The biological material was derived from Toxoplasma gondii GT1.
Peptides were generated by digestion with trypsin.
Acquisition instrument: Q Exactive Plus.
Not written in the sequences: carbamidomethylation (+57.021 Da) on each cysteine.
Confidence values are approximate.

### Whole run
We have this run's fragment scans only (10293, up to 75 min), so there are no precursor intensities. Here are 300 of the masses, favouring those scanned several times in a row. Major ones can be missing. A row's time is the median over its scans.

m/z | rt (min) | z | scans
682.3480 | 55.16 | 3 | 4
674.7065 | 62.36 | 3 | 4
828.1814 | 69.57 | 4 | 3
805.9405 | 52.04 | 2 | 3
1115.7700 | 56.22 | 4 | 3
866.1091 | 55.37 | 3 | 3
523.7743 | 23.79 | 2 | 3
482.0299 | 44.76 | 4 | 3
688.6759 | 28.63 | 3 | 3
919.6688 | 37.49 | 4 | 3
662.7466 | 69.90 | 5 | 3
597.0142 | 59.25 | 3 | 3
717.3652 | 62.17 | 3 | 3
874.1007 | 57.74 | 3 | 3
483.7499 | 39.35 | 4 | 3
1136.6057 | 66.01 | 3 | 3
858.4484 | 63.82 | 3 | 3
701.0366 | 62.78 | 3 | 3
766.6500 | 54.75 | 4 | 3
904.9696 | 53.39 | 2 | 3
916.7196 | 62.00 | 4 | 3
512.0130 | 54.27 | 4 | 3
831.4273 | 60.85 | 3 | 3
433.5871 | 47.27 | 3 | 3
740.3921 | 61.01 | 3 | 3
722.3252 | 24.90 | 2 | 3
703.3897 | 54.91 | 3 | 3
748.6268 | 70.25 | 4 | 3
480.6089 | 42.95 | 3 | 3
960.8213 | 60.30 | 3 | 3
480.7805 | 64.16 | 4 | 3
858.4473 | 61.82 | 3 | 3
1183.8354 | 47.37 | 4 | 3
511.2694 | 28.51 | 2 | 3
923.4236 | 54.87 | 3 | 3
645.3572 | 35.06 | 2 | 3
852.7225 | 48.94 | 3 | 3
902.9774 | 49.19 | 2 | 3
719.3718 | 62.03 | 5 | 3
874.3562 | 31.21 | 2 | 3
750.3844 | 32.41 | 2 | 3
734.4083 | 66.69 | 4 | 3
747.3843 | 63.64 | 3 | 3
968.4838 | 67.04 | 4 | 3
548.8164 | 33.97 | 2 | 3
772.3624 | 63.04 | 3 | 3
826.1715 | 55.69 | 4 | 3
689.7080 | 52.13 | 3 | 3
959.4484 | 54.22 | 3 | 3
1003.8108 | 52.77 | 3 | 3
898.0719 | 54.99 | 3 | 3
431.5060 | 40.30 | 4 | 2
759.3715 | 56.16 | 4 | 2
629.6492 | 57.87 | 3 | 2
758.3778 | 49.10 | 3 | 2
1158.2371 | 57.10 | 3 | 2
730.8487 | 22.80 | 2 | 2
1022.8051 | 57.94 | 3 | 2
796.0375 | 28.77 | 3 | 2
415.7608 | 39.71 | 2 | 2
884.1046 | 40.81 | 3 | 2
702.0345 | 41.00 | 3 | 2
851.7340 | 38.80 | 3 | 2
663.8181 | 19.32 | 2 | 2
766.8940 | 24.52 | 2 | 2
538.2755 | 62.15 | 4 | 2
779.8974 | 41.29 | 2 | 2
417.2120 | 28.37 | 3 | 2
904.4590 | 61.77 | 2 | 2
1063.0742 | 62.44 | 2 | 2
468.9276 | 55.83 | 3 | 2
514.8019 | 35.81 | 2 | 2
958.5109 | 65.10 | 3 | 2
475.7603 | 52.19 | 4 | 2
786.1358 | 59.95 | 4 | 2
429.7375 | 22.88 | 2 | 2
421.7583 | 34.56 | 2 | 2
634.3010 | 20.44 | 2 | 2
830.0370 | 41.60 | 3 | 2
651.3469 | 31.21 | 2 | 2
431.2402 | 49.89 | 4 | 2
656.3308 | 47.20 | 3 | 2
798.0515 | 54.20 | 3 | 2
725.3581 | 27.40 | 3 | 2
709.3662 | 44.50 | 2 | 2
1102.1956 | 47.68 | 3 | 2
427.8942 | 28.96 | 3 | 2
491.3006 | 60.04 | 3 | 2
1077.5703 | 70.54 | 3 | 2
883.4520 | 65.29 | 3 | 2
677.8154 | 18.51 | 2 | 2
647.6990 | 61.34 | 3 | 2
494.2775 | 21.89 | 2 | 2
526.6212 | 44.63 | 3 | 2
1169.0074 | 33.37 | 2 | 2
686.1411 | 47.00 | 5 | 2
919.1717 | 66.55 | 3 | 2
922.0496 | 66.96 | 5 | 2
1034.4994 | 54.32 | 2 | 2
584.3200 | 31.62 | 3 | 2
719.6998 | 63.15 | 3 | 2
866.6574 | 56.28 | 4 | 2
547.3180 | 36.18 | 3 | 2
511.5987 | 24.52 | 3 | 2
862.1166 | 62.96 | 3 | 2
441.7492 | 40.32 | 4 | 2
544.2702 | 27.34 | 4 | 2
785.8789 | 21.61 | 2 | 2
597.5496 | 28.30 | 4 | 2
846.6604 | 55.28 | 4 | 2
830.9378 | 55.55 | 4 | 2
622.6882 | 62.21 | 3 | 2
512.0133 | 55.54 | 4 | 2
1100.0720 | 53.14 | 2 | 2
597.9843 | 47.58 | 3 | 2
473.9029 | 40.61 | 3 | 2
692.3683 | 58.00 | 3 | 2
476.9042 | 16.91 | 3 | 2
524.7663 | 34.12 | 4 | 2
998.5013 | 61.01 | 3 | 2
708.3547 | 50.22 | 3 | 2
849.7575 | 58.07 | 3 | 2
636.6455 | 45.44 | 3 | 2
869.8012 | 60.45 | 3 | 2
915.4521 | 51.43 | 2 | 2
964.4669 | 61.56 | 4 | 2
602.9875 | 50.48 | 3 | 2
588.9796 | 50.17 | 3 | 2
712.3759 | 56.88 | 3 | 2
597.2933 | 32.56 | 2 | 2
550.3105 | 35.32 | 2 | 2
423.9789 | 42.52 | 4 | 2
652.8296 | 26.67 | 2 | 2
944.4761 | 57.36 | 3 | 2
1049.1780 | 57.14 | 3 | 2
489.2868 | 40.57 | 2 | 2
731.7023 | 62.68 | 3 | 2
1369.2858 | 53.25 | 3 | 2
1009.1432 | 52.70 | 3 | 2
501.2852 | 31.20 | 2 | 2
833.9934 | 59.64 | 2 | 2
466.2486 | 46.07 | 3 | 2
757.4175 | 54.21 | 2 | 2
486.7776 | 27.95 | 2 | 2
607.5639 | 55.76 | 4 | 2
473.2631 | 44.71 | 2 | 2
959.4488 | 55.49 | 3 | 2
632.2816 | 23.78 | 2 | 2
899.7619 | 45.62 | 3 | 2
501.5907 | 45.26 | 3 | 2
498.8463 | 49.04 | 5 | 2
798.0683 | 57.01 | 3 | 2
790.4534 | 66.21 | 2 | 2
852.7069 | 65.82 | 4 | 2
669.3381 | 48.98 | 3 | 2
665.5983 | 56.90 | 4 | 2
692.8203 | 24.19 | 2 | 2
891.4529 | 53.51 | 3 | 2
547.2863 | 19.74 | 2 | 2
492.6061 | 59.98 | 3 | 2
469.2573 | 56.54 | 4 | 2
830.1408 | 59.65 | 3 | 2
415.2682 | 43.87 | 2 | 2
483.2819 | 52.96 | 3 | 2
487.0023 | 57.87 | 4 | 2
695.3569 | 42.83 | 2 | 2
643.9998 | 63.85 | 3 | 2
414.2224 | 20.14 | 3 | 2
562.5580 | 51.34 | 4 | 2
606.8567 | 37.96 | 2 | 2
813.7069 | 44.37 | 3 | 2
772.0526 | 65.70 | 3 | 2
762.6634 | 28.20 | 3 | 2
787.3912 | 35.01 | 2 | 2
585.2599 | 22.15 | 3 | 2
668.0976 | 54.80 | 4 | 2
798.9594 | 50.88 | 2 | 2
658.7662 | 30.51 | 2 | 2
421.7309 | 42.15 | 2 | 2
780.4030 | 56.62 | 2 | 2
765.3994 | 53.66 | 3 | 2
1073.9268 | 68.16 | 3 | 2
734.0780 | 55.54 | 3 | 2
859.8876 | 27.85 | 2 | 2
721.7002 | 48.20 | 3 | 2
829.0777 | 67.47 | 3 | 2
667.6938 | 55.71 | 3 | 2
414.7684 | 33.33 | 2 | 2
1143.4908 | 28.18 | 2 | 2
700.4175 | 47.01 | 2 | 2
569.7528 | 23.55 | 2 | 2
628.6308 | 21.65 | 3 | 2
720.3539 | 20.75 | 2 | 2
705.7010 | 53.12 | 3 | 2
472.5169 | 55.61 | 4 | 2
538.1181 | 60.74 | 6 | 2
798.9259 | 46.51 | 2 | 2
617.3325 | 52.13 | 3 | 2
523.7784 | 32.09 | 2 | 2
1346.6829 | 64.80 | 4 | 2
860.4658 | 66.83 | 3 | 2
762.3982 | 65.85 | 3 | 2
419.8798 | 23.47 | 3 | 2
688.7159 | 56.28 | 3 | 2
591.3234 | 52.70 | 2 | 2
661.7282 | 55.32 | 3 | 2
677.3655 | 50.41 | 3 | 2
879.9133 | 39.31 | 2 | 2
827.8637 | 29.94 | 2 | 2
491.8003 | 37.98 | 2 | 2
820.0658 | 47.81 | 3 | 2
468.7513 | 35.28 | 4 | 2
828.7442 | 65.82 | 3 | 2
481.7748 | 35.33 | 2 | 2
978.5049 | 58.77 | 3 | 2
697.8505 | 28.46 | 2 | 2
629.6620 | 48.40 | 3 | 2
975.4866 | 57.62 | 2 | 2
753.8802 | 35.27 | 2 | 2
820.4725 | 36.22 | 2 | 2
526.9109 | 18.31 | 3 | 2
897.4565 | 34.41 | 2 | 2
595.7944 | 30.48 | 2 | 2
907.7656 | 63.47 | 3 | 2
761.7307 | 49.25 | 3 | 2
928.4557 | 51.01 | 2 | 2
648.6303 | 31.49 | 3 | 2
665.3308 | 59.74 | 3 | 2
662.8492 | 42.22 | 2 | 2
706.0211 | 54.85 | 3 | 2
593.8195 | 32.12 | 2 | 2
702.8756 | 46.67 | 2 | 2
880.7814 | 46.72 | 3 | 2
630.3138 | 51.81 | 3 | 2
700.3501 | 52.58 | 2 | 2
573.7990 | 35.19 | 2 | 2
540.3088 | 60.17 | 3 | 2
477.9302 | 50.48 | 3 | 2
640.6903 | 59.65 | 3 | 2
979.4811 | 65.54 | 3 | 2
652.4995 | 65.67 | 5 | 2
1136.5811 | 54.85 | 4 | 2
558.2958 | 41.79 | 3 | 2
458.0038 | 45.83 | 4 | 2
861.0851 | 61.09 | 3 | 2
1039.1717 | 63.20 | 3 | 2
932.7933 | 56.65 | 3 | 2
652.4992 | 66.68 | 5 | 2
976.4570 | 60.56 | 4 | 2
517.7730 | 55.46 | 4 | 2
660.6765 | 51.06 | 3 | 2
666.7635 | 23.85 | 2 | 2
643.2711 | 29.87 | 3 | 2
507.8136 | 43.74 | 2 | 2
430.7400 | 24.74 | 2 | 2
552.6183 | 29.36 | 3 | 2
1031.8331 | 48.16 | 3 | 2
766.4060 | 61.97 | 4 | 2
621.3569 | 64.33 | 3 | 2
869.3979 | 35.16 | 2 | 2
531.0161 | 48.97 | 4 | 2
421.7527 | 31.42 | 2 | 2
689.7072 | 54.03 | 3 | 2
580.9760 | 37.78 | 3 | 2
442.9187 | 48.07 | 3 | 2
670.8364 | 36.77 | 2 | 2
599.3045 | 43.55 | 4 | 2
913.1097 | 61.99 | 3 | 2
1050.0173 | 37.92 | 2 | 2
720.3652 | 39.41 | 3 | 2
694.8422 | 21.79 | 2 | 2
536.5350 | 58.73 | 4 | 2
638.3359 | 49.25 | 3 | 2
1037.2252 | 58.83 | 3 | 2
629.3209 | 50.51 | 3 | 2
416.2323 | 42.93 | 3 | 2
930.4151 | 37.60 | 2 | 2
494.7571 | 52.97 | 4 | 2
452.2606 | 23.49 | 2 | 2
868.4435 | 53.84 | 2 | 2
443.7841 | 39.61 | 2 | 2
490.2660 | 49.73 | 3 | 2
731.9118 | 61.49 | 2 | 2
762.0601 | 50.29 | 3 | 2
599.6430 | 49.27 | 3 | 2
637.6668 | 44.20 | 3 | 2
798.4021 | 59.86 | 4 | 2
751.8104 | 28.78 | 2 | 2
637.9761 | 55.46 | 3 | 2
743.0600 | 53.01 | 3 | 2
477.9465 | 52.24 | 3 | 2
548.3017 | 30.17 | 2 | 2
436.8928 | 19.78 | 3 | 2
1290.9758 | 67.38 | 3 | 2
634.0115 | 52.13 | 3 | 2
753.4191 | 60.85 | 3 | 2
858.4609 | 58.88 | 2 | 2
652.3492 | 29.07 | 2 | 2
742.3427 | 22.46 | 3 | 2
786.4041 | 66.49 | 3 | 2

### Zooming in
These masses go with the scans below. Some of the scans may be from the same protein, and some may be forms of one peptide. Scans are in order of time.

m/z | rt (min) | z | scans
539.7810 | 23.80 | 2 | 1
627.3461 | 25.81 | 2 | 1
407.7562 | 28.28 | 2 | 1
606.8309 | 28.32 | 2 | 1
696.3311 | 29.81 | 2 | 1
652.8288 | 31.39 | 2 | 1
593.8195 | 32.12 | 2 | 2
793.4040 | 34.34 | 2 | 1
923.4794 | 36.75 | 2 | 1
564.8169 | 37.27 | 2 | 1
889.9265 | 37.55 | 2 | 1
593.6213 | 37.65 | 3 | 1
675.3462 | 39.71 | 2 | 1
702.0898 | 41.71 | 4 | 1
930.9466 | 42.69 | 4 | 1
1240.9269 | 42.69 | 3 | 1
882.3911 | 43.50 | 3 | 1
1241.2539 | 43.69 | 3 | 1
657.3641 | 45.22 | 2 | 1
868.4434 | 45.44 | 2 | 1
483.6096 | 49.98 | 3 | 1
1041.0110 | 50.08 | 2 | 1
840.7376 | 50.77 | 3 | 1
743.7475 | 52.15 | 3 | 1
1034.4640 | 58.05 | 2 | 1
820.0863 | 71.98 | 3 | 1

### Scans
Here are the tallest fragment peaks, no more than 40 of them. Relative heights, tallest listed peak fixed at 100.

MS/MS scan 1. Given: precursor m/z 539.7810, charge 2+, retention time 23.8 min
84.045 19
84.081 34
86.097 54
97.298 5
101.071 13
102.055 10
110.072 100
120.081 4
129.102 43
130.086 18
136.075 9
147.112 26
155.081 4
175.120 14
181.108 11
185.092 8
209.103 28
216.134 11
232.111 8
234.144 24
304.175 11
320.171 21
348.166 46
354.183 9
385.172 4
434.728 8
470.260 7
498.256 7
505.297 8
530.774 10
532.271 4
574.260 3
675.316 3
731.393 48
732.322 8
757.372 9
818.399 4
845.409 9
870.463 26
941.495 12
Hits:
1. [-17.0265]-QVHPETGISK 99%
What each peak is:
84.045 19 a1
84.081 34 imm(K-NH3)
86.097 54 imm(L/I)
97.298 5 n/a
101.071 13 imm(Q)
102.055 10 imm(E)
110.072 100 imm(H)
120.081 4 n/a
129.102 43 y1-H2O
130.086 18 y1-NH3
136.075 9 n/a
147.112 26 y1
155.081 4 n/a
175.120 14 n/a
181.108 11 n/a
185.092 8 n/a
209.103 28 n/a
216.134 11 y2-H2O
232.111 8 n/a
234.144 24 y2
304.175 11 n/a
320.171 21 a3
348.166 46 b3
354.183 9 n/a
385.172 4 internal-PETG
434.728 8 y8++
470.260 7 n/a
498.256 7 internal-PETGI
505.297 8 y5
530.774 10 parent-H2O++
532.271 4 n/a
574.260 3 b5
675.316 3 n/a
731.393 48 y7
732.322 8 b7
757.372 9 n/a
818.399 4 n/a
845.409 9 b8
870.463 26 n/a
941.495 12 n/a

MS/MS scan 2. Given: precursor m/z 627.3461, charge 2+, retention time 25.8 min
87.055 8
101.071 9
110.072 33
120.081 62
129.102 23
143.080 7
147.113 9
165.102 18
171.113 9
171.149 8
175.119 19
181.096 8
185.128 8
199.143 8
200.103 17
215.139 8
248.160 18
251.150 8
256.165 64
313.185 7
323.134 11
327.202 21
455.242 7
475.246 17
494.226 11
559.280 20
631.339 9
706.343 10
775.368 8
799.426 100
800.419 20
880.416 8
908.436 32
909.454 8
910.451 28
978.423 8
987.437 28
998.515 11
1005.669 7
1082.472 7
Hits:
1. AALAQPAGVGAAEK 99%
What each peak is:
87.055 8 n/a
101.071 9 imm(Q)
110.072 33 n/a
120.081 62 n/a
129.102 23 y1-H2O
143.080 7 b2
147.113 9 y1
165.102 18 n/a
171.113 9 n/a
171.149 8 n/a
175.119 19 n/a
181.096 8 n/a
185.128 8 n/a
199.143 8 n/a
200.103 17 internal-GAA
215.139 8 n/a
248.160 18 n/a
251.150 8 n/a
256.165 64 b3
313.185 7 internal-LAQ
323.134 11 n/a
327.202 21 b4
455.242 7 y10-H2O++
475.246 17 y5
494.226 11 n/a
559.280 20 n/a
631.339 9 y7
706.343 10 n/a
775.368 8 n/a
799.426 100 y9
800.419 20 n/a
880.416 8 n/a
908.436 32 n/a
909.454 8 n/a
910.451 28 y10-NH3
978.423 8 n/a
987.437 28 n/a
998.515 11 y11
1005.669 7 n/a
1082.472 7 n/a

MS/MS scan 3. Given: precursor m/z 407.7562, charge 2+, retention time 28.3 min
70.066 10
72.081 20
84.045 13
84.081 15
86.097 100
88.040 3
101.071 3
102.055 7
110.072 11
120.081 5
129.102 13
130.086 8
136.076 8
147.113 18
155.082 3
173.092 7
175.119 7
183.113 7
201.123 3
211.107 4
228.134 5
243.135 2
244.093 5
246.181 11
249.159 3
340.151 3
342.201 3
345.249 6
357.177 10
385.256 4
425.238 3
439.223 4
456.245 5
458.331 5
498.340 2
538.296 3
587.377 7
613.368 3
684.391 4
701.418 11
Hits:
1. LNELVVK 99%
What each peak is:
70.066 10 n/a
72.081 20 imm(V)
84.045 13 imm(E-H2O)
84.081 15 imm(K-NH3)
86.097 100 imm(L/I)
88.040 3 n/a
101.071 3 n/a
102.055 7 imm(E)
110.072 11 n/a
120.081 5 n/a
129.102 13 y1-H2O
130.086 8 y1-NH3
136.076 8 n/a
147.113 18 y1
155.082 3 n/a
173.092 7 n/a
175.119 7 n/a
183.113 7 n/a
201.123 3 n/a
211.107 4 b2-NH3
228.134 5 b2
243.135 2 internal-EL
244.093 5 internal-NE
246.181 11 y2
249.159 3 n/a
340.151 3 b3-NH3
342.201 3 internal-ELV
345.249 6 y3
357.177 10 b3
385.256 4 n/a
425.238 3 n/a
439.223 4 n/a
456.245 5 internal-NELV
458.331 5 y4
498.340 2 n/a
538.296 3 n/a
587.377 7 y5
613.368 3 n/a
684.391 4 y6-NH3
701.418 11 y6

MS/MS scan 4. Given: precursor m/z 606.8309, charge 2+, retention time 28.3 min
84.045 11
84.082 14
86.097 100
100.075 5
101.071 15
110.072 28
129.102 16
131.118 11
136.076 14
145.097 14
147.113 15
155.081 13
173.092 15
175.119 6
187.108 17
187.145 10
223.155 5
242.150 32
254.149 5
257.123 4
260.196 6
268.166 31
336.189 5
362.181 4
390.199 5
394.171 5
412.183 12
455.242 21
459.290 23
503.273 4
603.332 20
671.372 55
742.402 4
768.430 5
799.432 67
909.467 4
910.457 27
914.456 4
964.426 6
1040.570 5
Hits:
1. ATLQGAPDAQLK 99%
What each peak is:
84.045 11 imm(Q-NH3)
84.082 14 imm(K-NH3)
86.097 100 imm(L/I)
100.075 5 n/a
101.071 15 imm(Q)
110.072 28 n/a
129.102 16 y1-H2O
131.118 11 n/a
136.076 14 n/a
145.097 14 a2
147.113 15 y1
155.081 13 b2-H2O
173.092 15 b2
175.119 6 n/a
187.108 17 n/a
187.145 10 n/a
223.155 5 n/a
242.150 32 internal-LQ
254.149 5 n/a
257.123 4 internal-QGA
260.196 6 y2
268.166 31 b3-H2O
336.189 5 y6++
362.181 4 n/a
390.199 5 n/a
394.171 5 n/a
412.183 12 internal-PDAQ
455.242 21 y9-H2O++
459.290 23 y4
503.273 4 n/a
603.332 20 n/a
671.372 55 y6
742.402 4 y7
768.430 5 n/a
799.432 67 y8
909.467 4 y9-H2O
910.457 27 y9-NH3
914.456 4 n/a
964.426 6 n/a
1040.570 5 y10

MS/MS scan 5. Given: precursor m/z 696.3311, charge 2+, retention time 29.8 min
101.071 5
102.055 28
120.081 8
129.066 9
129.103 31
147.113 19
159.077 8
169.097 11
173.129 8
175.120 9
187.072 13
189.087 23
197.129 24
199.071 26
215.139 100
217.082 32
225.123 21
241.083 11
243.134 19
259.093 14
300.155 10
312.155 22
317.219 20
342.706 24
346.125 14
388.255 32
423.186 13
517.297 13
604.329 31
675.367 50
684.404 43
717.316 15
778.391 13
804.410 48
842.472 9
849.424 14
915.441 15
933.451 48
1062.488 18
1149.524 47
Hits:
1. ELSEEEASEAGLK 99%
What each peak is:
101.071 5 internal-AG-CO
102.055 28 a1
120.081 8 n/a
129.066 9 internal-AG
129.103 31 y1-H2O
147.113 19 y1
159.077 8 internal-AS
169.097 11 n/a
173.129 8 n/a
175.120 9 n/a
187.072 13 n/a
189.087 23 internal-SE-CO
197.129 24 n/a
199.071 26 internal-SE-H2O
215.139 100 a2
217.082 32 internal-SE
225.123 21 b2-H2O
241.083 11 internal-EE-H2O
243.134 19 b2
259.093 14 internal-EE
300.155 10 n/a
312.155 22 b3-H2O
317.219 20 y3
342.706 24 n/a
346.125 14 internal-SEE
388.255 32 y4
423.186 13 n/a
517.297 13 y5
604.329 31 y6
675.367 50 y7
684.404 43 n/a
717.316 15 n/a
778.391 13 n/a
804.410 48 y8
842.472 9 n/a
849.424 14 n/a
915.441 15 y9-H2O
933.451 48 y9
1062.488 18 y10
1149.524 47 y11

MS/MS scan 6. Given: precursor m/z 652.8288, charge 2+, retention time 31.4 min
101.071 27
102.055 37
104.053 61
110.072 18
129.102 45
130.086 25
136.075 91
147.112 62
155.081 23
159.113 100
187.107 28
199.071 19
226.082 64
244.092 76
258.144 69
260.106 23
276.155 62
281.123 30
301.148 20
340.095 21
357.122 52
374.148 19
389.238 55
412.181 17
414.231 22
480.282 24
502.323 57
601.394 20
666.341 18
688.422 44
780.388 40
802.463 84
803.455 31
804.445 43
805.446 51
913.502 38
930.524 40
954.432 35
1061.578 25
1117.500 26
Hits:
1. ENMQNSVLIEK 99%
What each peak is:
101.071 27 imm(Q)
102.055 37 a1
104.053 61 imm(M)
110.072 18 n/a
129.102 45 y1-H2O
130.086 25 y1-NH3
136.075 91 n/a
147.112 62 y1
155.081 23 n/a
159.113 100 internal-SV-CO
187.107 28 internal-SV
199.071 19 n/a
226.082 64 b2-H2O
244.092 76 b2
258.144 69 y2-H2O
260.106 23 internal-MQ
276.155 62 y2
281.123 30 n/a
301.148 20 internal-NSV
340.095 21 n/a
357.122 52 b3-H2O
374.148 19 internal-NMQ
389.238 55 y3
412.181 17 n/a
414.231 22 internal-NSVL
480.282 24 n/a
502.323 57 y4
601.394 20 y5
666.341 18 n/a
688.422 44 y6
780.388 40 n/a
802.463 84 y7
803.455 31 n/a
804.445 43 n/a
805.446 51 n/a
913.502 38 y8-NH3
930.524 40 y8
954.432 35 n/a
1061.578 25 n/a
1117.500 26 n/a

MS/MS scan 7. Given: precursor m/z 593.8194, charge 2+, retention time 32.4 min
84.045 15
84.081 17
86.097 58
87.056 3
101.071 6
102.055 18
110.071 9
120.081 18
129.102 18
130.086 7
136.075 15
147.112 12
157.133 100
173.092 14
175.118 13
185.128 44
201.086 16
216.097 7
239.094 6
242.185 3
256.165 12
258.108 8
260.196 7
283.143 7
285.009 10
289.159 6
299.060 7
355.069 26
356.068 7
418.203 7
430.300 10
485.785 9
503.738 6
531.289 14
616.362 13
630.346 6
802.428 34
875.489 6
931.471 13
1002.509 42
Hits:
1. AIAEGEGEGILK 99%
What each peak is:
84.045 15 imm(E-H2O)
84.081 17 imm(K-NH3)
86.097 58 imm(L/I)
87.056 3 n/a
101.071 6 n/a
102.055 18 imm(E)
110.071 9 n/a
120.081 18 n/a
129.102 18 y1-H2O
130.086 7 y1-NH3
136.075 15 n/a
147.112 12 y1
157.133 100 a2
173.092 14 internal-AE-CO
175.118 13 n/a
185.128 44 b2
201.086 16 internal-AE
216.097 7 n/a
239.094 6 n/a
242.185 3 y2-H2O
256.165 12 b3
258.108 8 internal-AEG
260.196 7 y2
283.143 7 n/a
285.009 10 n/a
289.159 6 n/a
299.060 7 n/a
355.069 26 n/a
356.068 7 n/a
418.203 7 n/a
430.300 10 y4
485.785 9 n/a
503.738 6 n/a
531.289 14 n/a
616.362 13 y6
630.346 6 n/a
802.428 34 y8
875.489 6 n/a
931.471 13 y9
1002.509 42 y10

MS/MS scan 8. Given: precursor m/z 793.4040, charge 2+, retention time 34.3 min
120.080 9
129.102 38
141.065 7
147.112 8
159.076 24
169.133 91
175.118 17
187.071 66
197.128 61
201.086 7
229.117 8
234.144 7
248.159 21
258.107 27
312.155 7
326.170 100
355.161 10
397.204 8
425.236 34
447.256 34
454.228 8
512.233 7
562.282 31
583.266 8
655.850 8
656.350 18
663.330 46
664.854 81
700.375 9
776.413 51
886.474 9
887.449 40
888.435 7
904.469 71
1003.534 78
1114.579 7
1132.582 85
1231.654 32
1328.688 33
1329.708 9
Hits:
1. GEAPVEVQLTDAQTK 99%
What each peak is:
120.080 9 n/a
129.102 38 y1-H2O
141.065 7 n/a
147.112 8 y1
159.076 24 a2
169.133 91 internal-PV-CO
175.118 17 n/a
187.071 66 b2
197.128 61 internal-PV
201.086 7 internal-EA
229.117 8 internal-VE
234.144 7 n/a
248.159 21 y2
258.107 27 b3
312.155 7 n/a
326.170 100 internal-PVE
355.161 10 b4
397.204 8 internal-EAPV
425.236 34 internal-PVEV
447.256 34 y4
454.228 8 b5
512.233 7 n/a
562.282 31 y5
583.266 8 b6
655.850 8 y12-H2O++
656.350 18 y12-NH3++
663.330 46 y6
664.854 81 y12++
700.375 9 y13++
776.413 51 y7
886.474 9 n/a
887.449 40 y8-NH3
888.435 7 n/a
904.469 71 y8
1003.534 78 y9
1114.579 7 y10-H2O
1132.582 85 y10
1231.654 32 y11
1328.688 33 y12
1329.708 9 n/a

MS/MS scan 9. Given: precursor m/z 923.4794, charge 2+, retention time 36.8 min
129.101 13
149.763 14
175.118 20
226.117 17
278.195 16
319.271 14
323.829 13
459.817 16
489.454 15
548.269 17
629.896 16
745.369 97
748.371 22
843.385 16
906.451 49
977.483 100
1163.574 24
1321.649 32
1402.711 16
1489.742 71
Hits:
1. VLGSPAGTSVASASIGCGVR 90%
What each peak is:
129.101 13 n/a
149.763 14 n/a
175.118 20 y1
226.117 17 internal-PAG
278.195 16 n/a
319.271 14 n/a
323.829 13 n/a
459.817 16 n/a
489.454 15 n/a
548.269 17 y5
629.896 16 n/a
745.369 97 y16++
748.371 22 y7
843.385 16 n/a
906.451 49 y9
977.483 100 y10
1163.574 24 y12
1321.649 32 y14
1402.711 16 n/a
1489.742 71 y16

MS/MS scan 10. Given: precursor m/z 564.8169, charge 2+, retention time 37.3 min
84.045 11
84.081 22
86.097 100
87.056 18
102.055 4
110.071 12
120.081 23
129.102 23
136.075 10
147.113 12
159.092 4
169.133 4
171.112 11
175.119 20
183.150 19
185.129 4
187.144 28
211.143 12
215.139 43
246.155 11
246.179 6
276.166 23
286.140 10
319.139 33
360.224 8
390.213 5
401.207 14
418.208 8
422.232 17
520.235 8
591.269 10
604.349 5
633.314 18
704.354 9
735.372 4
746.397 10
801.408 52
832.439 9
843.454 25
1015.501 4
Hits:
1. TLIPLSAEER 99%
What each peak is:
84.045 11 imm(E-H2O)
84.081 22 n/a
86.097 100 imm(L/I)
87.056 18 n/a
102.055 4 imm(E)
110.071 12 n/a
120.081 23 n/a
129.102 23 n/a
136.075 10 n/a
147.113 12 n/a
159.092 4 n/a
169.133 4 n/a
171.112 11 n/a
175.119 20 y1
183.150 19 internal-IP-CO
185.129 4 n/a
187.144 28 a2
211.143 12 internal-IP
215.139 43 b2
246.155 11 n/a
246.179 6 n/a
276.166 23 n/a
286.140 10 n/a
319.139 33 n/a
360.224 8 n/a
390.213 5 n/a
401.207 14 y7++
418.208 8 n/a
422.232 17 n/a
520.235 8 n/a
591.269 10 y5
604.349 5 n/a
633.314 18 n/a
704.354 9 y6
735.372 4 n/a
746.397 10 n/a
801.408 52 y7
832.439 9 n/a
843.454 25 n/a
1015.501 4 n/a

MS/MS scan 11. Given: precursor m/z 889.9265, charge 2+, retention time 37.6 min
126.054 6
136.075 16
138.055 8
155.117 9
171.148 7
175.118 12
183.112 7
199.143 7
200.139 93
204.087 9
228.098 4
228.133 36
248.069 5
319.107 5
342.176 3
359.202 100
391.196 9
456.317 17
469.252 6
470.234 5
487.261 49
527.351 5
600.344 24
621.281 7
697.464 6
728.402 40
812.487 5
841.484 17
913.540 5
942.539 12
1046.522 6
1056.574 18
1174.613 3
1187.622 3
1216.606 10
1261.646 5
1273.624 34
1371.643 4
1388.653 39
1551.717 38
Hits:
1. NIYDGCNTLQIQPSR 99%
What each peak is:
126.054 6 n/a
136.075 16 imm(Y)
138.055 8 n/a
155.117 9 n/a
171.148 7 n/a
175.118 12 y1
183.112 7 n/a
199.143 7 n/a
200.139 93 a2
204.087 9 n/a
228.098 4 n/a
228.133 36 b2
248.069 5 n/a
319.107 5 n/a
342.176 3 y3-NH3
359.202 100 y3
391.196 9 b3
456.317 17 n/a
469.252 6 y4-H2O
470.234 5 y4-NH3
487.261 49 y4
527.351 5 n/a
600.344 24 y5
621.281 7 n/a
697.464 6 n/a
728.402 40 y6
812.487 5 n/a
841.484 17 y7
913.540 5 n/a
942.539 12 y8
1046.522 6 n/a
1056.574 18 y9
1174.613 3 n/a
1187.622 3 n/a
1216.606 10 y10
1261.646 5 n/a
1273.624 34 y11
1371.643 4 n/a
1388.653 39 y12
1551.717 38 y13

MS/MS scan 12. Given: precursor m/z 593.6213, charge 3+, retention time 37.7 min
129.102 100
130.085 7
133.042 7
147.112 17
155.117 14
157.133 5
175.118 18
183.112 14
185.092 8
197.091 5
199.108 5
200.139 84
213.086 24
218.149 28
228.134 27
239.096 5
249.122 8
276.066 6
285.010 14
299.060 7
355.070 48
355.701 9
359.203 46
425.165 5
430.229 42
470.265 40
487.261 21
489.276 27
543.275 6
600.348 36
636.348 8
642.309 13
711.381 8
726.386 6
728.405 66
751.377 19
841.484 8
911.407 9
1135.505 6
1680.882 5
Same neutral mass as scan 11, in a different charge state and at about the same time. Recurring here: that scan's b2, y1, y3, y4, y5, y6 and y7.
Hits:
1. NIYDGCNTLQIQPSR 99%
What each peak is:
129.102 100 n/a
130.085 7 n/a
133.042 7 imm(C(cam))
147.112 17 n/a
155.117 14 n/a
157.133 5 n/a
175.118 18 y1
183.112 14 n/a
185.092 8 n/a
197.091 5 n/a
199.108 5 n/a
200.139 84 a2
213.086 24 n/a
218.149 28 n/a
228.134 27 b2
239.096 5 n/a
249.122 8 n/a
276.066 6 n/a
285.010 14 n/a
299.060 7 n/a
355.070 48 n/a
355.701 9 y6-H2O++
359.203 46 y3
425.165 5 n/a
430.229 42 n/a
470.265 40 n/a
487.261 21 y4
489.276 27 n/a
543.275 6 n/a
600.348 36 y5
636.348 8 n/a
642.309 13 n/a
711.381 8 y6-NH3
726.386 6 n/a
728.405 66 y6
751.377 19 n/a
841.484 8 y7
911.407 9 n/a
1135.505 6 n/a
1680.882 5 n/a
Likely also present: EFCDFGGSIR (2+), giving 489.276 y5 | 636.348 y6 | 751.377 y7 | 911.407 y8

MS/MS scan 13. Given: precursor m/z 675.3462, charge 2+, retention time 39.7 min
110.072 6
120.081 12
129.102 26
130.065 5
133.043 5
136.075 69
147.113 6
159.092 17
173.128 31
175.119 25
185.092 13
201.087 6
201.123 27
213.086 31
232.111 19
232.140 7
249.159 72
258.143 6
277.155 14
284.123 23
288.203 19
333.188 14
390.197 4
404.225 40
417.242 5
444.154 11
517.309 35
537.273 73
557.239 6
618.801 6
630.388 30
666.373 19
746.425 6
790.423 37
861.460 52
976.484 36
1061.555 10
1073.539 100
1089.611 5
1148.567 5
Hits:
1. IYPDACLIATGR 99%
What each peak is:
110.072 6 n/a
120.081 12 n/a
129.102 26 n/a
130.065 5 n/a
133.043 5 imm(C(cam))
136.075 69 imm(Y)
147.113 6 n/a
159.092 17 n/a
173.128 31 n/a
175.119 25 y1
185.092 13 internal-PD-CO
201.087 6 n/a
201.123 27 n/a
213.086 31 internal-PD
232.111 19 n/a
232.140 7 y2
249.159 72 a2
258.143 6 n/a
277.155 14 b2
284.123 23 internal-PDA
288.203 19 n/a
333.188 14 y3
390.197 4 n/a
404.225 40 y4
417.242 5 n/a
444.154 11 internal-PDAC
517.309 35 y5
537.273 73 y10++
557.239 6 internal-PDACL
618.801 6 y11++
630.388 30 y6
666.373 19 n/a
746.425 6 n/a
790.423 37 y7
861.460 52 y8
976.484 36 y9
1061.555 10 n/a
1073.539 100 y10
1089.611 5 n/a
1148.567 5 n/a

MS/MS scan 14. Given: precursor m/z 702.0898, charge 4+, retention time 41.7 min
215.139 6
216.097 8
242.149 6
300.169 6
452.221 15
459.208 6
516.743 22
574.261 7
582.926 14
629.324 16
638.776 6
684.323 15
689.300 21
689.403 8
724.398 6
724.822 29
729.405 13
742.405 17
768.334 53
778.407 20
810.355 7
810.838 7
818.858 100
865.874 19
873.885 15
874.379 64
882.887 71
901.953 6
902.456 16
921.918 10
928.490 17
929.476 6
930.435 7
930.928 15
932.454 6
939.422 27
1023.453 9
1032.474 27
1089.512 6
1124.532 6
Hits:
1. ITSQQALWLQTSATEDEHRQCFR 99%
What each peak is:
215.139 6 b2
216.097 8 internal-SQ
242.149 6 internal-LQ
300.169 6 internal-LW
452.221 15 y6++
459.208 6 n/a
516.743 22 y7++
574.261 7 y8++
582.926 14 n/a
629.324 16 b6
638.776 6 y9++
684.323 15 n/a
689.300 21 y10++
689.403 8 n/a
724.398 6 b7-H2O
724.822 29 y11++
729.405 13 n/a
742.405 17 b7
768.334 53 y12++
778.407 20 n/a
810.355 7 n/a
810.838 7 n/a
818.858 100 y13++
865.874 19 n/a
873.885 15 y14-H2O++
874.379 64 y14-NH3++
882.887 71 y14++
901.953 6 n/a
902.456 16 n/a
921.918 10 n/a
928.490 17 b8
929.476 6 n/a
930.435 7 n/a
930.928 15 n/a
932.454 6 n/a
939.422 27 y15++
1023.453 9 y16-H2O++
1032.474 27 y7
1089.512 6 n/a
1124.532 6 y18++

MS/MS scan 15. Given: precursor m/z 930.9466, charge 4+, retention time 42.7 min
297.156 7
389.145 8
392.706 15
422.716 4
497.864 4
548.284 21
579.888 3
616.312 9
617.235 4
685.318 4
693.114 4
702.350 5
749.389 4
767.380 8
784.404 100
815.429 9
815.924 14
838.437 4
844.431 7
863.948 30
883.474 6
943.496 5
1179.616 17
Hits:
1. SWDYTVQSGGPSGSAGATGDLPPPGQAPGAAVPAGVNNGR 60%
What each peak is:
297.156 7 internal-QAP
389.145 8 b3
392.706 15 y8++
422.716 4 n/a
497.864 4 n/a
548.284 21 internal-PPPGQA
579.888 3 n/a
616.312 9 y6
617.235 4 n/a
685.318 4 n/a
693.114 4 n/a
702.350 5 n/a
749.389 4 n/a
767.380 8 y8-NH3
784.404 100 y8
815.429 9 y18++
815.924 14 y18++ isotope
838.437 4 n/a
844.431 7 n/a
863.948 30 y19++
883.474 6 y9
943.496 5 n/a
1179.616 17 y13

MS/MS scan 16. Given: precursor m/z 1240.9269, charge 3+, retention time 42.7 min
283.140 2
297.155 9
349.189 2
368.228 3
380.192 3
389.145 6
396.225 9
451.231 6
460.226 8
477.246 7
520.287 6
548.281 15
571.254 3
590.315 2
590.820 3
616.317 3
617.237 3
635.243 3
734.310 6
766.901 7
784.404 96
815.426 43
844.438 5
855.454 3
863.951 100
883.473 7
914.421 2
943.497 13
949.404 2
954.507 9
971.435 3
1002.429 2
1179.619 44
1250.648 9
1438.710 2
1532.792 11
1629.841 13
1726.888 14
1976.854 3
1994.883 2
Hits:
1. SWDYTVQSGGPSGSAGATGDLPPPGQAPGAAVPAGVNNGR 90%
What each peak is:
283.140 2 internal-PGQ
297.155 9 internal-QAP
349.189 2 internal-PPPG
368.228 3 n/a
380.192 3 internal-PPGQ
389.145 6 b3
396.225 9 internal-PGAAV
451.231 6 internal-PPGQA
460.226 8 y4
477.246 7 internal-PPPGQ
520.287 6 n/a
548.281 15 internal-PPPGQA
571.254 3 n/a
590.315 2 y13++
590.820 3 n/a
616.317 3 y6
617.237 3 n/a
635.243 3 b5-H2O
734.310 6 b6-H2O
766.901 7 y17++
784.404 96 y8
815.426 43 y18++
844.438 5 n/a
855.454 3 n/a
863.951 100 y19++
883.473 7 y9
914.421 2 n/a
943.497 13 n/a
949.404 2 b8-H2O
954.507 9 y10
971.435 3 n/a
1002.429 2 n/a
1179.619 44 y13
1250.648 9 y14
1438.710 2 n/a
1532.792 11 y17
1629.841 13 y18
1726.888 14 y19
1976.854 3 b21-H2O
1994.883 2 b21

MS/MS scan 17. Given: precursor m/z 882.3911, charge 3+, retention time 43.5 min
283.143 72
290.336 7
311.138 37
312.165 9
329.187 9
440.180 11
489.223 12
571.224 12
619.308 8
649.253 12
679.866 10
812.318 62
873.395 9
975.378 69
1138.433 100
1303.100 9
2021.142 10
Hits:
1. YFEMVKPEQQNIYYYCCPGR 90%
What each peak is:
283.143 72 a2
290.336 7 n/a
311.138 37 b2
312.165 9 y3-NH3
329.187 9 n/a
440.180 11 b3
489.223 12 y4
571.224 12 b4
619.308 8 n/a
649.253 12 y5
679.866 10 n/a
812.318 62 y6
873.395 9 n/a
975.378 69 y7
1138.433 100 y8
1303.100 9 n/a
2021.142 10 n/a

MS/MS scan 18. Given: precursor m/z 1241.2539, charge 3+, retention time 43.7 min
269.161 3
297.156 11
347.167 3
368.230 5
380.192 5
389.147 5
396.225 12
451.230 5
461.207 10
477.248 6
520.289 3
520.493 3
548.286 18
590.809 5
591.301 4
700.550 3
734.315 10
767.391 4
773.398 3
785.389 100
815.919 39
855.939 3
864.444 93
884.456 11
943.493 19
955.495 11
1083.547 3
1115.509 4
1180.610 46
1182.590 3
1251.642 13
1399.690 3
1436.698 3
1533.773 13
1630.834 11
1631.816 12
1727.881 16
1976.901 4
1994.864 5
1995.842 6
Against scan 16, the neutral mass is about 0.98 Da heavier. Recurring here: that scan's b3 and b21. Shifted by that mass: that scan's y4 to 461.207, y8 to 785.389, y9 to 884.456, y10 to 955.495, y13 to 1180.610.
Hits:
1. SWDYTVQSGGPSGSAGATGDLPPPGQAPGAAVPAGVNN[+0.9840]GR 85%
What each peak is:
269.161 3 n/a
297.156 11 internal-QAP
347.167 3 y3
368.230 5 n/a
380.192 5 internal-PPGQ
389.147 5 b3
396.225 12 internal-PGAAV
451.230 5 internal-PPGQA
461.207 10 y4
477.248 6 internal-PPPGQ
520.289 3 n/a
520.493 3 n/a
548.286 18 internal-PPPGQA
590.809 5 y13++
591.301 4 n/a
700.550 3 n/a
734.315 10 b6-H2O
767.391 4 y17++
773.398 3 n/a
785.389 100 y8
815.919 39 y18++
855.939 3 y19-NH3++
864.444 93 y19++
884.456 11 y9
943.493 19 n/a
955.495 11 y10
1083.547 3 y12
1115.509 4 n/a
1180.610 46 y13
1182.590 3 n/a
1251.642 13 y14
1399.690 3 n/a
1436.698 3 n/a
1533.773 13 y17
1630.834 11 y18
1631.816 12 n/a
1727.881 16 y19
1976.901 4 n/a
1994.864 5 b21
1995.842 6 n/a

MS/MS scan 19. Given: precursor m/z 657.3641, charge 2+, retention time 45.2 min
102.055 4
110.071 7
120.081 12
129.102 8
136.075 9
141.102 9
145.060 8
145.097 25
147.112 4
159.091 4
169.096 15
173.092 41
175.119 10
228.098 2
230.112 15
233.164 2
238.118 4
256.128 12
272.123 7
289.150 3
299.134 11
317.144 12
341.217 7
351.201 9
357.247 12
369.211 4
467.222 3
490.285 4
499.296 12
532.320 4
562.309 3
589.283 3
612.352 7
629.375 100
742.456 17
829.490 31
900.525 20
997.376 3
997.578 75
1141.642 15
Hits:
1. TAGSPASLPPFLR 99%
What each peak is:
102.055 4 n/a
110.071 7 n/a
120.081 12 imm(F)
129.102 8 n/a
136.075 9 n/a
141.102 9 internal-PA-CO
145.060 8 internal-GS
145.097 25 a2
147.112 4 n/a
159.091 4 n/a
169.096 15 internal-PA
173.092 41 b2
175.119 10 y1
228.098 2 n/a
230.112 15 b3
233.164 2 n/a
238.118 4 internal-SPA-H2O
256.128 12 internal-SPA
272.123 7 n/a
289.150 3 a4
299.134 11 b4-H2O
317.144 12 b4
341.217 7 n/a
351.201 9 n/a
357.247 12 n/a
369.211 4 internal-PASL
467.222 3 b6-H2O
490.285 4 y9-H2O++
499.296 12 y9++
532.320 4 y4
562.309 3 y11-H2O++
589.283 3 n/a
612.352 7 y5-NH3
629.375 100 y5
742.456 17 y6
829.490 31 y7
900.525 20 y8
997.376 3 n/a
997.578 75 y9
1141.642 15 y11

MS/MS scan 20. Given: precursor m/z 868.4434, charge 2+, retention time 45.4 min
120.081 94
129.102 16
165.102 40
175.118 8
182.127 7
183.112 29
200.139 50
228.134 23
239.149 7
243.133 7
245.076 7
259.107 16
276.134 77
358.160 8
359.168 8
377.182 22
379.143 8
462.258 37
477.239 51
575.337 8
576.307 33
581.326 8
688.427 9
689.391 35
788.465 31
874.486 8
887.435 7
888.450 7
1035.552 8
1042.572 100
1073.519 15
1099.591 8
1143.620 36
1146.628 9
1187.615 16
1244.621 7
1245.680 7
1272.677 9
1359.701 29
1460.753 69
Hits:
1. FQTSETPAGELISLDK 99%
What each peak is:
120.081 94 imm(F)
129.102 16 y1-H2O
165.102 40 n/a
175.118 8 n/a
182.127 7 n/a
183.112 29 n/a
200.139 50 n/a
228.134 23 n/a
239.149 7 n/a
243.133 7 internal-EL
245.076 7 n/a
259.107 16 b2-NH3
276.134 77 b2
358.160 8 n/a
359.168 8 b3-H2O
377.182 22 b3
379.143 8 n/a
462.258 37 y4
477.239 51 n/a
575.337 8 y5
576.307 33 n/a
581.326 8 internal-PAGELI
688.427 9 y6
689.391 35 n/a
788.465 31 n/a
874.486 8 y8
887.435 7 n/a
888.450 7 n/a
1035.552 8 n/a
1042.572 100 y10
1073.519 15 n/a
1099.591 8 n/a
1143.620 36 y11
1146.628 9 n/a
1187.615 16 n/a
1244.621 7 n/a
1245.680 7 n/a
1272.677 9 y12
1359.701 29 y13
1460.753 69 y14
Likely also present: QVLEDADLQKSQVDEIVLVGGSTR (3+), giving 175.118 y1 | 228.134 b2 | 477.239 y5 | 576.307 y6 | 689.391 y7 | 788.465 y8

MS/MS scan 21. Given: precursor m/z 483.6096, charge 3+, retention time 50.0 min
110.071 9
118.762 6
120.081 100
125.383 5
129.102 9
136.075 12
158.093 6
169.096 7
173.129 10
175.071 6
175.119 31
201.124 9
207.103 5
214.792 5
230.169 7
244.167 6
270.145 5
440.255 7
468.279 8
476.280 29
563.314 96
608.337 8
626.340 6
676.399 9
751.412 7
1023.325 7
Hits:
1. TPAVVTGFLSSTLR 99%
What each peak is:
110.071 9 n/a
118.762 6 n/a
120.081 100 imm(F)
125.383 5 n/a
129.102 9 n/a
136.075 12 n/a
158.093 6 y1-NH3
169.096 7 internal-PA
173.129 10 internal-VT-CO
175.071 6 internal-SS
175.119 31 y1
201.124 9 internal-VT
207.103 5 n/a
214.792 5 n/a
230.169 7 n/a
244.167 6 n/a
270.145 5 b3
440.255 7 n/a
468.279 8 b5
476.280 29 y4
563.314 96 y5
608.337 8 b7-H2O
626.340 6 n/a
676.399 9 y6
751.412 7 n/a
1023.325 7 n/a

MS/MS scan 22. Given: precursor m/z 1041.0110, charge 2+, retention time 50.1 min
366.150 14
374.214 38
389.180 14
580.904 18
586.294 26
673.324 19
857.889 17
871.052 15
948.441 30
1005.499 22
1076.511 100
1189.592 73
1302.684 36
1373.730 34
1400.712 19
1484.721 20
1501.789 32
Hits:
1. SPTMYQALIQFQSPDQAR 99%
What each peak is:
366.150 14 n/a
374.214 38 y3
389.180 14 n/a
580.904 18 n/a
586.294 26 y5
673.324 19 y6
857.889 17 n/a
871.052 15 n/a
948.441 30 y8
1005.499 22 b9
1076.511 100 y9
1189.592 73 y10
1302.684 36 y11
1373.730 34 y12
1400.712 19 n/a
1484.721 20 y13-NH3
1501.789 32 y13

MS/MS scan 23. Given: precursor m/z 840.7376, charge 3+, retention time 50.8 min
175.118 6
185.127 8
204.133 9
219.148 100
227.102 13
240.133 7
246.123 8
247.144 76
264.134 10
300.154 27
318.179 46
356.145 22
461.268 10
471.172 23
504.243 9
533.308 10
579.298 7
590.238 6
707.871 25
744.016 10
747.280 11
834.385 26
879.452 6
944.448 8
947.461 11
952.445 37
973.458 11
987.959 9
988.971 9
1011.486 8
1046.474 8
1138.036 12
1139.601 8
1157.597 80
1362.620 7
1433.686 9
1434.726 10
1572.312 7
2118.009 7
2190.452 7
Hits:
1. FVAIDAPEEDFEPLLEEDKEGK 90%
What each peak is:
175.118 6 n/a
185.127 8 internal-AI
204.133 9 y2
219.148 100 a2
227.102 13 internal-PE
240.133 7 n/a
246.123 8 n/a
247.144 76 b2
264.134 10 n/a
300.154 27 internal-AID
318.179 46 b3
356.145 22 internal-PEE
461.268 10 y4
471.172 23 internal-PEED
504.243 9 n/a
533.308 10 n/a
579.298 7 y10++
590.238 6 n/a
707.871 25 n/a
744.016 10 n/a
747.280 11 internal-PEEDFE
834.385 26 y7
879.452 6 n/a
944.448 8 n/a
947.461 11 y8
952.445 37 y16++
973.458 11 n/a
987.959 9 y17++
988.971 9 n/a
1011.486 8 n/a
1046.474 8 n/a
1138.036 12 n/a
1139.601 8 y10-H2O
1157.597 80 y10
1362.620 7 n/a
1433.686 9 n/a
1434.726 10 n/a
1572.312 7 n/a
2118.009 7 n/a
2190.452 7 n/a

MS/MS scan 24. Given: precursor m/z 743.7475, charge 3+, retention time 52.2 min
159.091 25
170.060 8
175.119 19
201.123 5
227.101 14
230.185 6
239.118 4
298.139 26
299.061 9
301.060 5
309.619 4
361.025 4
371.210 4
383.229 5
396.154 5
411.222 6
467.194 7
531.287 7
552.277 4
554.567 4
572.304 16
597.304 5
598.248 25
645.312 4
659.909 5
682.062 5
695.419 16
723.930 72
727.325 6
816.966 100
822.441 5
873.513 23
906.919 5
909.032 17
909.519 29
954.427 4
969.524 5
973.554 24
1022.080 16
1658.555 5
Hits:
1. WPEAIWGAAPVSVRPPGAVLR 90%
What each peak is:
159.091 25 imm(W)
170.060 8 n/a
175.119 19 y1
201.123 5 n/a
227.101 14 internal-PE
230.185 6 n/a
239.118 4 n/a
298.139 26 internal-PEA
299.061 9 n/a
301.060 5 n/a
309.619 4 n/a
361.025 4 n/a
371.210 4 internal-AIW
383.229 5 internal-PVSV
396.154 5 n/a
411.222 6 internal-PEAI
467.194 7 n/a
531.287 7 n/a
552.277 4 n/a
554.567 4 n/a
572.304 16 n/a
597.304 5 b5
598.248 25 n/a
645.312 4 n/a
659.909 5 n/a
682.062 5 n/a
695.419 16 y14++
723.930 72 y15++
727.325 6 n/a
816.966 100 y16++
822.441 5 n/a
873.513 23 y17++
906.919 5 n/a
909.032 17 y18++
909.519 29 n/a
954.427 4 n/a
969.524 5 n/a
973.554 24 y19++
1022.080 16 y20++
1658.555 5 n/a

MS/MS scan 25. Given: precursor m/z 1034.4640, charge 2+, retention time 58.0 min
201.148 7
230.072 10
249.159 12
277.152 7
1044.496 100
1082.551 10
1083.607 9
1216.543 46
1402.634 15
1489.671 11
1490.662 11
Hits:
1. YLSNTSWGDPMYSIMFR 90%
What each peak is:
201.148 7 n/a
230.072 10 n/a
249.159 12 a2
277.152 7 b2
1044.496 100 y8
1082.551 10 n/a
1083.607 9 n/a
1216.543 46 y10
1402.634 15 y11
1489.671 11 y12
1490.662 11 y12 isotope

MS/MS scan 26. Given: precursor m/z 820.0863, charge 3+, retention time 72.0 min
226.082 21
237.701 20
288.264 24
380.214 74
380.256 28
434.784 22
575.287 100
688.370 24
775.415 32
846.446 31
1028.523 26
Hits:
1. VGASDGPALIMDAMLGIASLGGASGAR 60%
What each peak is:
226.082 21 n/a
237.701 20 n/a
288.264 24 n/a
380.214 74 n/a
380.256 28 n/a
434.784 22 n/a
575.287 100 y7
688.370 24 y8
775.415 32 y9
846.446 31 y10
1028.523 26 n/a

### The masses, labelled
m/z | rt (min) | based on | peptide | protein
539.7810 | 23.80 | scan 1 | [-17.0265]-QVHPETGISK | Histone H2B (A0A125YHE1)
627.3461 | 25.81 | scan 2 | AALAQPAGVGAAEK | Eukaryotic translation initiation factor 2A (S7W354)
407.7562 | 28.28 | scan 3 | LNELVVK | RNA recognition motif-containing protein (A0A125YNP2)
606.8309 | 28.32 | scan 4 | ATLQGAPDAQLK | Putative heat shock protein 75 (A0A125YFW1)
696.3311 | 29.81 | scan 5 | ELSEEEASEAGLK | Putative heat shock protein 75 (A0A125YFW1)
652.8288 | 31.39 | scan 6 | ENMQNSVLIEK | Putative heat shock protein 75 (A0A125YFW1)
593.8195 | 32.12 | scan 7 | AIAEGEGEGILK | Pyruvate dehydrogenase complex subunit PDH-E3I (S7UIE0)
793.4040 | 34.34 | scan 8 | GEAPVEVQLTDAQTK | Pyruvate dehydrogenase complex subunit PDH-E3I (S7UIE0)
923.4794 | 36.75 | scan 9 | VLGSPAGTSVASASIGCGVR | CCR4-Not complex component, Not1 protein (S7UQ42)
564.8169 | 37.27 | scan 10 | TLIPLSAEER | Gpi16 subunit, GPI transamidase component protein (A0A125YHU7)
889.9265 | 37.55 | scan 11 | NIYDGCNTLQIQPSR | RNA recognition motif-containing protein (A0A125YNP2)
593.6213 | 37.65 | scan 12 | NIYDGCNTLQIQPSR | RNA recognition motif-containing protein (A0A125YNP2)
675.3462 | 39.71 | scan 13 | IYPDACLIATGR | Pyruvate dehydrogenase complex subunit PDH-E3I (S7UIE0)
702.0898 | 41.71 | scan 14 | ITSQQALWLQTSATEDEHRQCFR | Putative heat shock protein 75 (A0A125YFW1)
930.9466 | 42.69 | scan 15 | SWDYTVQSGGPSGSAGATGDLPPPGQAPGAAVPAGVNNGR (uncertain) | RNA recognition motif-containing protein (A0A125YNP2), if the peptide is right
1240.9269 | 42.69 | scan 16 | SWDYTVQSGGPSGSAGATGDLPPPGQAPGAAVPAGVNNGR | RNA recognition motif-containing protein (A0A125YNP2)
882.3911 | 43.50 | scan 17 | YFEMVKPEQQNIYYYCCPGR | Putative heat shock protein 75 (A0A125YFW1)
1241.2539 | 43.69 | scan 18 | SWDYTVQSGGPSGSAGATGDLPPPGQAPGAAVPAGVNN[+0.9840]GR | RNA recognition motif-containing protein (A0A125YNP2)
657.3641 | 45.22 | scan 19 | TAGSPASLPPFLR | Pyruvate dehydrogenase complex subunit PDH-E3I (S7UIE0)
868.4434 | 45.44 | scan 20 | FQTSETPAGELISLDK | Putative heat shock protein 75 (A0A125YFW1)
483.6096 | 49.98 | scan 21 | TPAVVTGFLSSTLR | Putative heat shock protein 75 (A0A125YFW1)
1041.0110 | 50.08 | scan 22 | SPTMYQALIQFQSPDQAR | RNA recognition motif-containing protein (A0A125YNP2)
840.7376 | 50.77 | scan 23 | FVAIDAPEEDFEPLLEEDKEGK | Putative heat shock protein 75 (A0A125YFW1)
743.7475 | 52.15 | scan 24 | WPEAIWGAAPVSVRPPGAVLR | Gpi16 subunit, GPI transamidase component protein (A0A125YHU7)
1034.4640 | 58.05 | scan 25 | YLSNTSWGDPMYSIMFR | Putative heat shock protein 75 (A0A125YFW1)
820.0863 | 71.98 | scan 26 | VGASDGPALIMDAMLGIASLGGASGAR (uncertain) | CCR4-Not complex component, Not1 protein (S7UQ42), if the peptide is right

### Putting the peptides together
- Scans 3, 11, 12, 16, 18 and 22: 4 peptides of RNA recognition motif-containing protein (TGGT1_290660, A0A125YNP2). These scans cover residues 51-68, 78-99 and 105-144 of its 446 residues. Scan 15 may belong here too.
- Scans 4, 5, 6, 14, 17, 20, 21, 23 and 25: 9 peptides of Putative heat shock protein 75 (TGGT1_292920, A0A125YFW1). These scans cover residues 320-332, 381-420, 490-500, 559-594, 636-657, 699-712 and 717-728 of its 861 residues.
- Scans 7, 8, 13 and 19: 4 peptides of Pyruvate dehydrogenase complex subunit PDH-E3I (TGGT1_305980, S7UIE0). These scans cover residues 269-281, 399-413, 419-430 and 560-571 of its 638 residues.
- Scans 10 and 24: 2 peptides of Gpi16 subunit, GPI transamidase component protein (TGGT1_308000, A0A125YHU7). These scans cover residues 91-100 and 161-181 of its 769 residues.